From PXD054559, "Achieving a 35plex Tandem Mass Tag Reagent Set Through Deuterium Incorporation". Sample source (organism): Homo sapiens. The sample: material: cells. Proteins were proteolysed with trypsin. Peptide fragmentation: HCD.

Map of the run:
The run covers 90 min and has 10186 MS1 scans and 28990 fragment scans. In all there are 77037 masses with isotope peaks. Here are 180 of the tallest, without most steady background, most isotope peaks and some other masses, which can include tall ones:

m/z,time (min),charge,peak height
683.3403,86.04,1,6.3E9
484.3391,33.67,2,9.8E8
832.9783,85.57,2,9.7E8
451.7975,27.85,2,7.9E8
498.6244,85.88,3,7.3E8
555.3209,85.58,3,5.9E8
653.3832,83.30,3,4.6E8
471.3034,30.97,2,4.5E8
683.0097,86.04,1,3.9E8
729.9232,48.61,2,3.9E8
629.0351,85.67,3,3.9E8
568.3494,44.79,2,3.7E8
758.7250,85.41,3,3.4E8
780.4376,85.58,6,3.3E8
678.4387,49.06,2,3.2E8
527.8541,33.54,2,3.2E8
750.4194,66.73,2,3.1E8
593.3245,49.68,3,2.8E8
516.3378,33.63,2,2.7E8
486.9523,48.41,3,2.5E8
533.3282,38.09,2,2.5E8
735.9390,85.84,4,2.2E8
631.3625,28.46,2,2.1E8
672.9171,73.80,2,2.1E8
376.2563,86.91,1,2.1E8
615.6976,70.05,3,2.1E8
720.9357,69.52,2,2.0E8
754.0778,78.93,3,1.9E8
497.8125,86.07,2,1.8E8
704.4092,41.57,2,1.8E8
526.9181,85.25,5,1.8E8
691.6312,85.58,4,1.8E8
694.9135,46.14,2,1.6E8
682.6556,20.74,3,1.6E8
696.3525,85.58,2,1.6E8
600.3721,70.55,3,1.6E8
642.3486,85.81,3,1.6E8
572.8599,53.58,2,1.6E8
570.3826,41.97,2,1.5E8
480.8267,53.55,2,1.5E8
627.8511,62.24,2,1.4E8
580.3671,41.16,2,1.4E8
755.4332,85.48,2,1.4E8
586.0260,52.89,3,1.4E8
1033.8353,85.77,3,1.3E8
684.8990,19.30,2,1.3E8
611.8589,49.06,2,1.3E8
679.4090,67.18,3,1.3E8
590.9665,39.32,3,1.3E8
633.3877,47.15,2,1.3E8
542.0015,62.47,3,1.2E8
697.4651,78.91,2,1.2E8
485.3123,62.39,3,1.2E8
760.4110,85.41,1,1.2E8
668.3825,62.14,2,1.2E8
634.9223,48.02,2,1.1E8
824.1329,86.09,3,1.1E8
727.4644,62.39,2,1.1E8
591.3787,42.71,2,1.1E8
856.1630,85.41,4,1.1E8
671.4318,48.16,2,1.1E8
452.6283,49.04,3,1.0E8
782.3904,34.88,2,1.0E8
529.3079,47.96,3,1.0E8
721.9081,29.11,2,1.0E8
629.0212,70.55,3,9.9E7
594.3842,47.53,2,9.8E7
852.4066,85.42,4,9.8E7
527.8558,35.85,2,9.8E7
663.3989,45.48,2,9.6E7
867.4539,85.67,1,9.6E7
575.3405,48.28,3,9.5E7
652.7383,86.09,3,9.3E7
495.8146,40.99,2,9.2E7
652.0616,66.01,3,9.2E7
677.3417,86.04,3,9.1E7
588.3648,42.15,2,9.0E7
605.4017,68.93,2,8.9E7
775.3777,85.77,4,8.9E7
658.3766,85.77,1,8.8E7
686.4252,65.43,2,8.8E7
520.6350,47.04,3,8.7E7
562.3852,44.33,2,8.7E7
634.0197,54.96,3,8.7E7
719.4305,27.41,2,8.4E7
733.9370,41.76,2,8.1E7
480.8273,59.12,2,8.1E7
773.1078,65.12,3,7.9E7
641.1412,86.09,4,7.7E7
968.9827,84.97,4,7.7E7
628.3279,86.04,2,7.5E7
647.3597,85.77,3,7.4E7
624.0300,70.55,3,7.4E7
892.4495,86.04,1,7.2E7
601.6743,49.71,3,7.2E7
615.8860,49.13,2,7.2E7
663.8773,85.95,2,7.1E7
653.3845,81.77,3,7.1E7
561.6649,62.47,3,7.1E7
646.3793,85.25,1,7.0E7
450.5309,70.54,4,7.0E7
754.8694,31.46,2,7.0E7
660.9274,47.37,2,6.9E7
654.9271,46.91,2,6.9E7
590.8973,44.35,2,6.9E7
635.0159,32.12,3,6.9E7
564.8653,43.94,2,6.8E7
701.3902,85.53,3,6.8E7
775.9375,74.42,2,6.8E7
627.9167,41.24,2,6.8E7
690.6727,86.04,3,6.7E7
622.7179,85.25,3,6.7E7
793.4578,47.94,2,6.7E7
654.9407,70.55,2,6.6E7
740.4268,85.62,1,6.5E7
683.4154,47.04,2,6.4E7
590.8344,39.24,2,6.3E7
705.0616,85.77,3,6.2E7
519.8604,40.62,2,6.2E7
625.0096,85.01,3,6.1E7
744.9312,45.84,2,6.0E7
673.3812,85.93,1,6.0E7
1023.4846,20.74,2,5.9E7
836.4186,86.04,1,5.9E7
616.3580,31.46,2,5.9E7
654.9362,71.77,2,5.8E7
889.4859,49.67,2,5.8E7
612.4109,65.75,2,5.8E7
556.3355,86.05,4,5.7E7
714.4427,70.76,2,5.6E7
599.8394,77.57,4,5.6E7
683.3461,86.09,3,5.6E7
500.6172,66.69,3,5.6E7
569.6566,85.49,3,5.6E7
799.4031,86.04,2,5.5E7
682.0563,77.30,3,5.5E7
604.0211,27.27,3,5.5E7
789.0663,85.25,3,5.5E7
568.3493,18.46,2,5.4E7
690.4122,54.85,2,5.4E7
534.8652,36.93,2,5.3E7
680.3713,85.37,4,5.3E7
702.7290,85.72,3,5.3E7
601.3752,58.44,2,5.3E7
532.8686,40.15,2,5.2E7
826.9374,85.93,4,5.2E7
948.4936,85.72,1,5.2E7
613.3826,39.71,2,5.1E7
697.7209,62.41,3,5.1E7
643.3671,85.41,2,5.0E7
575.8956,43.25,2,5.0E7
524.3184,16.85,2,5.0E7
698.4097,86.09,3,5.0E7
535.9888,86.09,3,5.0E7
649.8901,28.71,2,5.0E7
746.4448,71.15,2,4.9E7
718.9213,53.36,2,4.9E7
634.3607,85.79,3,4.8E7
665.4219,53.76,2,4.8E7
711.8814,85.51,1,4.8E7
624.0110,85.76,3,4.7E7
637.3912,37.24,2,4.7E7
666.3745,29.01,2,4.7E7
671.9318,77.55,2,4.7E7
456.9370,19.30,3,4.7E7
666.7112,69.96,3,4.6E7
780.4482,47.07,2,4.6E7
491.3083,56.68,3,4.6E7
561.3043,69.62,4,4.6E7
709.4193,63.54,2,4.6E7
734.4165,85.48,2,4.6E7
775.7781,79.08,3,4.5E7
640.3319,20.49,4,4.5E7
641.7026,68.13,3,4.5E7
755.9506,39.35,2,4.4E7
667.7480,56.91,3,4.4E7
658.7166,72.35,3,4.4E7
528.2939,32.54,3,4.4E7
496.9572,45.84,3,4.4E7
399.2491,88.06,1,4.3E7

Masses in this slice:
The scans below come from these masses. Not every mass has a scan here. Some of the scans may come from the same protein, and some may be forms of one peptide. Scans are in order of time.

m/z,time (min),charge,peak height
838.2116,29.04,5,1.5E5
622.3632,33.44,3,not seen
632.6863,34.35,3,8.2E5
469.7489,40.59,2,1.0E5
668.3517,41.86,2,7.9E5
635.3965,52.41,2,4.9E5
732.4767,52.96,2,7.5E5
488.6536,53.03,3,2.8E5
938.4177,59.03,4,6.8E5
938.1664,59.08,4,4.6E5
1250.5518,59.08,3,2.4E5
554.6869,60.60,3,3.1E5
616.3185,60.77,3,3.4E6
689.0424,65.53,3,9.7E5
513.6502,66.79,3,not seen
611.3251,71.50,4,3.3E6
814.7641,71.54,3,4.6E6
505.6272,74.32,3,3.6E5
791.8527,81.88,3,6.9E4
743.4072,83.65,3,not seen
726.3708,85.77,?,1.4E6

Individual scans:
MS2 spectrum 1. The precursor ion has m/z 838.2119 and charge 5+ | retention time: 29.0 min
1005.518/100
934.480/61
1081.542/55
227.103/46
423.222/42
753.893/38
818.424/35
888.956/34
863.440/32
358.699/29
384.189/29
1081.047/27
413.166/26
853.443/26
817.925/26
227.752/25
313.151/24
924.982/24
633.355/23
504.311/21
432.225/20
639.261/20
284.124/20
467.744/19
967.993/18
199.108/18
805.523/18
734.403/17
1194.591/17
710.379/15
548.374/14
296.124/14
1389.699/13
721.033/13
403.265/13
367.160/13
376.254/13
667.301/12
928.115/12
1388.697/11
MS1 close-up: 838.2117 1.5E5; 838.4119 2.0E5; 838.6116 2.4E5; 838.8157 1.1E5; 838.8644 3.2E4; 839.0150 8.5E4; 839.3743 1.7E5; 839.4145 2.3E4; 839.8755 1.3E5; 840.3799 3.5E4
Fragment matches: 548.374 y2 | 805.523 y4 | 403.265 y4(2+) | 710.379 y9(2+) | 753.893 y10(2+) | 817.925 y11(2+) | 853.443 y12(2+) | 888.956 y13(2+) | 967.993 y15(2+) | 1081.047 y17(2+) | 721.033 y17(3+) | 376.254 b1 | 504.311 b2 | 633.355 b3 | 734.403 b4 | 863.440 b5 | 934.480 b6 | 1005.518 b7 | 1388.697 b11 | 199.108 int(EP-CO) | 227.103 int(EP) | 284.124 int(PAD) | 313.151 int(PSQ) | 384.189 int(APSQ) | 413.166 int(PADE) | 639.261 int(PADEPE) | 818.424 y11(2+)+i | 1081.542 y17(2+)+i | 1389.699 b11+i
Peptide call: [+304.2071]-AQETEAAPSQAPADEPEPESAAAQSQENQDTRPK[+304.2071] (0.99)
From: Melanoma-associated antigen D2 (MAGED2, Q9UNF1)

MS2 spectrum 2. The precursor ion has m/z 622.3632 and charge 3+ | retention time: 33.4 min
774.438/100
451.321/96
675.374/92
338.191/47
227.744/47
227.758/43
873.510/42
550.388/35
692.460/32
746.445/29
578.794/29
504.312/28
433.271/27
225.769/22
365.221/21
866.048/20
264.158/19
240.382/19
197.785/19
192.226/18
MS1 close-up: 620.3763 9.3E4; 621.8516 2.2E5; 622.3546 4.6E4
Fragment matches: 451.321 y1 | 550.388 y2 | 692.460 y4 | 433.271 b1 | 504.312 b2 | 675.374 b4 | 774.438 b5 | 873.510 b6 | 746.445 a5
Peptide call: [+304.2071]-QANGVVGNEAAVK[+304.2071] (0.99)
From: Translocation protein SEC63 homolog (SEC63, Q9UGP8)

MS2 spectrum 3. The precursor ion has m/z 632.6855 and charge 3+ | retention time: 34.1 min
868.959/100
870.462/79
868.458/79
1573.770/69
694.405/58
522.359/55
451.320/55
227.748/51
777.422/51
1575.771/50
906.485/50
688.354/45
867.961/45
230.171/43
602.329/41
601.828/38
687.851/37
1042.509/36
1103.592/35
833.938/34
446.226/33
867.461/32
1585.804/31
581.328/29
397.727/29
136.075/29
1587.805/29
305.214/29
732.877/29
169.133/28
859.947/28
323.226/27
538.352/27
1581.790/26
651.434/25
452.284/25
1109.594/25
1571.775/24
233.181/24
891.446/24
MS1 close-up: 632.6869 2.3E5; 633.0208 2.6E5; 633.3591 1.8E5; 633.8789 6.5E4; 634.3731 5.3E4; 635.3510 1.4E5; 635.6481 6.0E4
Fragment matches: 451.320 y1 | 522.359 y2 | 694.405 y4 | 906.485 y6 | 452.284 b1 | 581.328 b2 | 397.727 b4(2+) | 601.828 b8(2+) | 687.851 b10(2+) | 777.422 b4-NH3 | 305.214 cleaved tag | 602.329 b8(2+)+i | 688.354 b10(2+)+i
Peptide call: [+304.2071]-FEGRPVPDGDAK[+304.2071] (0.99)
From: SH3 and PX domain-containing protein 2B (SH3PXD2B, A1X283)

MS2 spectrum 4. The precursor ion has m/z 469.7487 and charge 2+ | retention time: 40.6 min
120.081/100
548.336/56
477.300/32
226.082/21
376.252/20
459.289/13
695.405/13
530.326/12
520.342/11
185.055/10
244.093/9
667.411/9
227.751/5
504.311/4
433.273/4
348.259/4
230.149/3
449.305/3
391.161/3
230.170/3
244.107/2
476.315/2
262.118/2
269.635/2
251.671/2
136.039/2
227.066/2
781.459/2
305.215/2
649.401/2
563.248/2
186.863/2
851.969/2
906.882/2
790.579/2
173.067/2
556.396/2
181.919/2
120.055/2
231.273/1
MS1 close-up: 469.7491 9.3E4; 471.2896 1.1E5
Fragment matches: none made
Peptide call: no peptide assigned

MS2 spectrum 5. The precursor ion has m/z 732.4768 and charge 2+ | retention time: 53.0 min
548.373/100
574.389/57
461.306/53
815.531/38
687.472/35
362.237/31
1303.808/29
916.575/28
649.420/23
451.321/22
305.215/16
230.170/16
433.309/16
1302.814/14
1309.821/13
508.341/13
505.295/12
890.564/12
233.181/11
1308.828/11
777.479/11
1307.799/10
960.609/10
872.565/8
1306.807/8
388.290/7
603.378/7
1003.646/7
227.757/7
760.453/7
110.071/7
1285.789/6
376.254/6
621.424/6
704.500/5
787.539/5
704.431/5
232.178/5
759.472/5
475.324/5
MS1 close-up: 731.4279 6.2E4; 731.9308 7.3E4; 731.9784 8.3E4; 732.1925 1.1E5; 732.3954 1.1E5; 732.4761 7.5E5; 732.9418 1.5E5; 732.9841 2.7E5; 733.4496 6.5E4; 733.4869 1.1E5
Fragment matches: 451.321 y1 | 548.373 y2 | 649.420 y3 | 777.479 y4 | 890.564 y5 | 1003.646 y6 | 362.237 b1 | 461.306 b2 | 574.389 b3 | 687.472 b4 | 815.531 b5 | 916.575 b6 | 759.472 y4-H2O | 760.453 y4-NH3 | 433.309 a2 | 787.539 a5 | 305.215 cleaved tag
Peptide call: [+304.2071]-GVILQTPK[+304.2071] (0.99)
From: Splicing factor 3B subunit 4 (SF3B4, Q15427)

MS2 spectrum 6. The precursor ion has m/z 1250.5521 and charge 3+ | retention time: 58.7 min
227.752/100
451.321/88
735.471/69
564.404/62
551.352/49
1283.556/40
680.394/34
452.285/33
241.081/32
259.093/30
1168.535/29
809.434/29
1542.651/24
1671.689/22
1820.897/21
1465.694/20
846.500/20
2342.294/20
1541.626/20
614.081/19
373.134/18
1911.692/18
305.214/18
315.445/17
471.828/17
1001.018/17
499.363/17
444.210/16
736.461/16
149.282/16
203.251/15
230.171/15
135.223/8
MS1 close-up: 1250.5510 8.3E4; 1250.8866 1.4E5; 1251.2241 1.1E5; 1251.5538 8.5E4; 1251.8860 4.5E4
Fragment matches: 451.321 y1 | 564.404 y2 | 735.471 y4 | 1465.694 y10 | 452.285 b1 | 551.352 b2 | 680.394 b3 | 809.434 b4 | 1168.535 b7 | 1283.556 b8 | 1541.626 b10 | 846.500 y5-NH3 | 241.081 int(EE-H2O) | 259.093 int(EE) | 373.134 int(EEN) | 305.214 cleaved tag
Peptide call: [+304.2071]-FVEEEDDDEEEEEENLDDQDEQGNLK[+304.2071] (0.90)
From: Transcription elongation factor SPT6 (SUPT6H, Q7KZ85)

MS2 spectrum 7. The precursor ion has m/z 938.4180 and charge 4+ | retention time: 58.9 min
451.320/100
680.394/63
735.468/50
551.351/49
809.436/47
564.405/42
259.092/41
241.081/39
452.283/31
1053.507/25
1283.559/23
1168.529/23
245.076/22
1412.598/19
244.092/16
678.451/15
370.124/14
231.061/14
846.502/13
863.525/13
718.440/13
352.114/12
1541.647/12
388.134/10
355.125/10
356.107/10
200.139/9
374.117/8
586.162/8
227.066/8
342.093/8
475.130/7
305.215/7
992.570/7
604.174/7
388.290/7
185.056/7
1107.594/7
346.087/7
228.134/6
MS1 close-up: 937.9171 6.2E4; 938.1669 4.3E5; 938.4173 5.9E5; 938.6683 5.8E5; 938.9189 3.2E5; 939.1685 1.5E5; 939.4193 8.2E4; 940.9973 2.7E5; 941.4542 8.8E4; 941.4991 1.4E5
Fragment matches: 451.320 y1 | 564.405 y2 | 678.451 y3 | 735.468 y4 | 863.525 y5 | 992.570 y6 | 1107.594 y7 | 452.283 b1 | 551.351 b2 | 680.394 b3 | 809.436 b4 | 1053.507 b6 | 1168.529 b7 | 1283.559 b8 | 1412.598 b9 | 1541.647 b10 | 718.440 y4-NH3 | 846.502 y5-NH3 | 200.139 int(NL-CO) | 227.066 int(ED-H2O) | 228.134 int(NL) | 231.061 int(DD) | 241.081 int(EE-H2O) | 244.092 int(EN) | 245.076 int(ED) | 259.092 int(EE) | 346.087 int(DDD) | 356.107 int(EED-H2O) | 370.124 int(EEE-H2O) | 374.117 int(EED) | 388.134 int(EEE) | 475.130 int(EDDD) | 305.215 cleaved tag
Peptide call: [+304.2071]-FVEEEDDDEEEEEENLDDQDEQGNLK[+304.2071] via the M+1 peak (0.95)
From: Transcription elongation factor SPT6 (SUPT6H, Q7KZ85)

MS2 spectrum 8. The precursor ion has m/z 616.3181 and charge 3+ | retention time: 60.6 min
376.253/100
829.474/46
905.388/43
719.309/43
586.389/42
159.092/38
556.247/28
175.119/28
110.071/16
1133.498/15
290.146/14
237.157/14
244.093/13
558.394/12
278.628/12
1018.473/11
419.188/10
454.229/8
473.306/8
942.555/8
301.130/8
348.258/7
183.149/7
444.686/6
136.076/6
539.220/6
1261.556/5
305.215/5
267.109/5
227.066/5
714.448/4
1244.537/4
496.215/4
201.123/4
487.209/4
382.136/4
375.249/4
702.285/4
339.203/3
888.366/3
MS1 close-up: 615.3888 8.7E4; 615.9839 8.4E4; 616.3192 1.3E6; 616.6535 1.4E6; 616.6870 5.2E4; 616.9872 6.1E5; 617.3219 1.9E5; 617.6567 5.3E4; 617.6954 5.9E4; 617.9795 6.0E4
Fragment matches: 175.119 y1 | 290.146 y2 | 419.188 y3 | 556.247 y4 | 278.628 y4(2+) | 719.309 y5 | 905.388 y6 | 1018.473 y7 | 1133.498 y8 | 1261.556 y9 | 376.253 b1 | 473.306 b2 | 586.389 b3 | 714.448 b4 | 829.474 b5 | 942.555 b6 | 539.220 y4-NH3 | 702.285 y5-NH3 | 888.366 y6-NH3 | 444.686 y6-NH3(2+) | 1244.537 y9-NH3 | 348.258 a1 | 558.394 a3 | 244.093 int(QD) | 267.109 int(HE) | 301.130 int(YH) | 339.203 int(PIQ) | 382.136 int(HED) | 454.229 int(PIQD) | 487.209 int(WYH) | 110.071 imm(H) | 136.076 imm(Y) | 159.092 imm(W) | 305.215 cleaved tag
Peptide call: [+304.2071]-APIQDIWYHEDR (0.99)
From: Small ribosomal subunit protein mS23 (MRPS23, Q9Y3D9)

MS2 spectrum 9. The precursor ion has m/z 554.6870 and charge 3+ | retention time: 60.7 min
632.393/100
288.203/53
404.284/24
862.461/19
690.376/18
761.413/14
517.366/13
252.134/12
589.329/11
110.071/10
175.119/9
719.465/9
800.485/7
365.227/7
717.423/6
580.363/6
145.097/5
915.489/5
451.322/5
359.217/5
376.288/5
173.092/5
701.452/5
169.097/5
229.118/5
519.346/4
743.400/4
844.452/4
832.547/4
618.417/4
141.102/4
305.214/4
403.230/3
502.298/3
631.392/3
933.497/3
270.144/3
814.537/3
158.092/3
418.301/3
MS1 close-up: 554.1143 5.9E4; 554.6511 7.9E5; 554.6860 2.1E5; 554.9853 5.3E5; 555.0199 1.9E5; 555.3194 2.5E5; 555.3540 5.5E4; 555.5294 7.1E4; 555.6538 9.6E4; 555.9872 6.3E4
Fragment matches: 451.322 y1 | 580.363 y2 | 717.423 y3 | 359.217 y3(2+) | 418.301 b1 | 519.346 b2 | 618.417 b3 | 719.465 b4 | 832.547 b5 | 701.452 b4-H2O | 814.537 b5-H2O | 110.071 imm(H) | 305.214 cleaved tag
Peptide call: [+304.2071]-ITVTIIHEK[+304.2071] (0.99)
From: Kinesin-like protein KIF1B (KIF1B, O60333)

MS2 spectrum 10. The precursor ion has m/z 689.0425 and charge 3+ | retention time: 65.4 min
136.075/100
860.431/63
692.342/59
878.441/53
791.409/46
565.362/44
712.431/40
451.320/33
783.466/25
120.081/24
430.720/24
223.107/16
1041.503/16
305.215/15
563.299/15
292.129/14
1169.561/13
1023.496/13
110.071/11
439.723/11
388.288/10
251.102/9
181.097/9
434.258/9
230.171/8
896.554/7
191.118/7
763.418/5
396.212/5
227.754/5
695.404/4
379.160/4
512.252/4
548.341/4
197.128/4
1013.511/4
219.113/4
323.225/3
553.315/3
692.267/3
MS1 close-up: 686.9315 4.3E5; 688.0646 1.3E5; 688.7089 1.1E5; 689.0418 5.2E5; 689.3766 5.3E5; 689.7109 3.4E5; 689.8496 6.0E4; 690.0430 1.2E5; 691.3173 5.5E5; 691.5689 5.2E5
Fragment matches: 451.320 y1 | 565.362 y2 | 712.431 y3 | 783.466 y4 | 896.554 y5 | 434.258 b1 | 563.299 b2 | 692.342 b3 | 791.409 b4 | 878.441 b5 | 1041.503 b6 | 1169.561 b7 | 548.341 y2-NH3 | 695.404 y3-NH3 | 860.431 b5-H2O | 1023.496 b6-H2O | 763.418 a4 | 1013.511 a6 | 191.118 int(AF-CO) | 219.113 int(AF) | 223.107 int(SY-CO) | 251.102 int(SY) | 292.129 int(YQ) | 379.160 int(SYQ) | 120.081 imm(F) | 136.075 imm(Y) | 305.215 cleaved tag
Peptide call: [+304.2071]-EEEVSYQLAFNK[+304.2071] (0.99)
From: Exocyst complex component 1 (EXOC1, Q9NV70)

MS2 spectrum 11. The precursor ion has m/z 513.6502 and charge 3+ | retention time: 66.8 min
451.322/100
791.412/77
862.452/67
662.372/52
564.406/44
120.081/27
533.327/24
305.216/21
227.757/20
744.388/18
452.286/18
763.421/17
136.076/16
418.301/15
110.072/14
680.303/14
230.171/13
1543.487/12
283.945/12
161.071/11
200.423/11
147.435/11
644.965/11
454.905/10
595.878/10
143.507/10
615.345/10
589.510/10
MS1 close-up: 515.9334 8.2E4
Fragment matches: 451.322 y1 | 564.406 y2 | 418.301 b1 | 533.327 b2 | 662.372 b3 | 791.412 b4 | 862.452 b5 | 763.421 a4 | 305.216 cleaved tag
Peptide call: [+304.2071]-LDEEALLK[+304.2071] (0.99)
From: U4/U6.U5 tri-snRNP-associated protein 1 (SART1, O43290)

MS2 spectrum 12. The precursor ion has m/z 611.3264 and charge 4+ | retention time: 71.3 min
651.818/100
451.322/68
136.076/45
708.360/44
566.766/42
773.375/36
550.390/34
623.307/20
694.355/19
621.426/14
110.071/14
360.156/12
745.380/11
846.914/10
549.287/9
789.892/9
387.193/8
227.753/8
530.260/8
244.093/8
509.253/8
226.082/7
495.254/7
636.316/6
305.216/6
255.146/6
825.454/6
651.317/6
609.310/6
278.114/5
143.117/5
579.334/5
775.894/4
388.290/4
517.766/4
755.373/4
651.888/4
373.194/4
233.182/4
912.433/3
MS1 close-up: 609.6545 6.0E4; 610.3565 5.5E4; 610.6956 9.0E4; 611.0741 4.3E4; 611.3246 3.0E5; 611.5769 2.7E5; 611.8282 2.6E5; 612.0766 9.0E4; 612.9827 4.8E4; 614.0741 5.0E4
Fragment matches: 451.322 y1 | 550.390 y2 | 621.426 y3 | 549.287 b2 | 636.316 b3 | 773.375 b4 | 387.193 b4(2+) | 509.253 b6(2+) | 566.766 b7(2+) | 623.307 b8(2+) | 651.818 b9(2+) | 708.360 b10(2+) | 789.892 b11(2+) | 846.914 b12(2+) | 755.373 b4-H2O | 745.380 a4 | 226.082 int(NE-H2O) | 244.093 int(NE) | 278.114 int(YN) | 360.156 int(PFD) | 530.260 int(PFDLG) | 110.071 imm(H) | 136.076 imm(Y) | 305.216 cleaved tag
Peptide call: [+304.2071]-EDSHPFDLGLYNEAVK[+304.2071] (0.99)
From: Replication protein A 14 kDa subunit (RPA3, P35244)

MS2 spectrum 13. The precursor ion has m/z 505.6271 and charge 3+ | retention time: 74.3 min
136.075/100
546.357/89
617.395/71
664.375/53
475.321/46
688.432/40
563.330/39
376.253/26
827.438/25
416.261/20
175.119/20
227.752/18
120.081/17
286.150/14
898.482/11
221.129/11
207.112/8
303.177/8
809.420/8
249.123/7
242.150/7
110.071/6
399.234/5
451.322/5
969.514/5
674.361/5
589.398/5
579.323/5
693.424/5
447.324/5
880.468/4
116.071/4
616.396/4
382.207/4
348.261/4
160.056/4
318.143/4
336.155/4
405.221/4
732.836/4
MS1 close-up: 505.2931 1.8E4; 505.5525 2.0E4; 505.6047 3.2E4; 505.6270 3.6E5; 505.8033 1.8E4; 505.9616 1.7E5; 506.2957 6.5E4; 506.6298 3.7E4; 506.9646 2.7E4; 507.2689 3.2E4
Fragment matches: 175.119 y1 | 303.177 y2 | 416.261 y3 | 563.330 y4 | 664.375 y5 | 827.438 y6 | 898.482 y7 | 969.514 y8 | 376.253 b1 | 475.321 b2 | 546.357 b3 | 617.395 b4 | 688.432 b5 | 286.150 y2-NH3 | 399.234 y3-NH3 | 405.221 y6-H2O(2+) | 880.468 y7-H2O | 447.324 a2 | 589.398 a4 | 221.129 int(TF-CO) | 242.150 int(LQ) | 249.123 int(TF) | 318.143 int(AYT-H2O) | 336.155 int(AYT) | 120.081 imm(F) | 136.075 imm(Y)
Peptide call: [+304.2071]-AVAAAYTFLQR (0.99)
From: Endoplasmic reticulum protein SC65 (P3H4, Q92791)

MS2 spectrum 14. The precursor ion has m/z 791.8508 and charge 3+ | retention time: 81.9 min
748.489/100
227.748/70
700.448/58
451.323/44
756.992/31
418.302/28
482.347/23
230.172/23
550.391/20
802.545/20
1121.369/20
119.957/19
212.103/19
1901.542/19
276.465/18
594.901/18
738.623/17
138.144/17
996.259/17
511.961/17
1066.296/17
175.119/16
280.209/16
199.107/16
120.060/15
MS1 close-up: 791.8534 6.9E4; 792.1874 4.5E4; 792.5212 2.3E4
Fragment matches: 451.323 y1 | 550.391 y2 | 748.489 y4 | 418.302 b1 | 482.347 b3(2+) | 594.901 b5(2+) | 700.448 b7(2+) | 756.992 b8(2+) | 199.107 int(PT) | 212.103 int(PN)
Peptide call: [+304.2071]-LLK[+304.2071]PQPNIIPTVK[+304.2071] (0.99)
From: Translocation protein SEC63 homolog (SEC63, Q9UGP8)

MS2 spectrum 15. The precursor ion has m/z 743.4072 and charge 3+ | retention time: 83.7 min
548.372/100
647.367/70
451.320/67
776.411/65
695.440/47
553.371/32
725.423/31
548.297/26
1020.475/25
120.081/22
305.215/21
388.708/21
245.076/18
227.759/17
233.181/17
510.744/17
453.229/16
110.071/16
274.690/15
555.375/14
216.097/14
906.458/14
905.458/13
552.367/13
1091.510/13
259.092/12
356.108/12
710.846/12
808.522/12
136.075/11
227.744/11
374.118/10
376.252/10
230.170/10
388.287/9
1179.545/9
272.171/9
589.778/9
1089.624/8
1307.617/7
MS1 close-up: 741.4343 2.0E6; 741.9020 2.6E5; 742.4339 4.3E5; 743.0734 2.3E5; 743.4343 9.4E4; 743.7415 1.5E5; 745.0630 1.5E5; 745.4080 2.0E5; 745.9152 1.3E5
Fragment matches: none made
Peptide call: unassigned

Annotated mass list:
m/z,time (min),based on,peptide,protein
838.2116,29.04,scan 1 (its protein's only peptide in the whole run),[+304.2071]-AQETEAAPSQAPADEPEPESAAAQSQENQDTRPK[+304.2071],MAGED2 (rests on one peptide)
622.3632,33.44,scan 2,[+304.2071]-QANGVVGNEAAVK[+304.2071],SEC63
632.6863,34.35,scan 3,[+304.2071]-FEGRPVPDGDAK[+304.2071],SH3PXD2B
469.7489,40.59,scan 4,no label,-
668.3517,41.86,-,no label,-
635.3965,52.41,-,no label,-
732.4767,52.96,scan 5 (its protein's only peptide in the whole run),[+304.2071]-GVILQTPK[+304.2071],SF3B4 (rests on one peptide)
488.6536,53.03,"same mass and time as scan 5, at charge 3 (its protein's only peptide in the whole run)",[+304.2071]-GVILQTPK[+304.2071],SF3B4 (rests on one peptide)
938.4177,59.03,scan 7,[+304.2071]-FVEEEDDDEEEEEENLDDQDEQGNLK[+304.2071] via the M+1 peak,SUPT6H
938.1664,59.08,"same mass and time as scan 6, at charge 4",[+304.2071]-FVEEEDDDEEEEEENLDDQDEQGNLK[+304.2071],SUPT6H
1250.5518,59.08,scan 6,[+304.2071]-FVEEEDDDEEEEEENLDDQDEQGNLK[+304.2071],SUPT6H
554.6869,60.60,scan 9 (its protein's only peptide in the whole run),[+304.2071]-ITVTIIHEK[+304.2071],KIF1B (rests on one peptide)
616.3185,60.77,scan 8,[+304.2071]-APIQDIWYHEDR,MRPS23
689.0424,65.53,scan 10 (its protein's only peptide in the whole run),[+304.2071]-EEEVSYQLAFNK[+304.2071],EXOC1 (rests on one peptide)
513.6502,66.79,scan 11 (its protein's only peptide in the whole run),[+304.2071]-LDEEALLK[+304.2071],SART1 (rests on one peptide)
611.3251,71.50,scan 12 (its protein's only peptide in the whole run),[+304.2071]-EDSHPFDLGLYNEAVK[+304.2071],RPA3 (rests on one peptide)
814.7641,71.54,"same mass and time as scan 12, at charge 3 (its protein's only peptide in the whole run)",[+304.2071]-EDSHPFDLGLYNEAVK[+304.2071],RPA3 (rests on one peptide)
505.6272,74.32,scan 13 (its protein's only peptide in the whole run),[+304.2071]-AVAAAYTFLQR,P3H4 (rests on one peptide)
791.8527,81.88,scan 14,[+304.2071]-LLK[+304.2071]PQPNIIPTVK[+304.2071],SEC63
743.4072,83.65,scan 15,no label,-
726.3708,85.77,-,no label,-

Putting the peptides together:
- Scans 2 and 14: 2 peptides of Translocation protein SEC63 homolog (SEC63, Q9UGP8). These scans cover residues 63-75 and 551-563 of its 760 residues.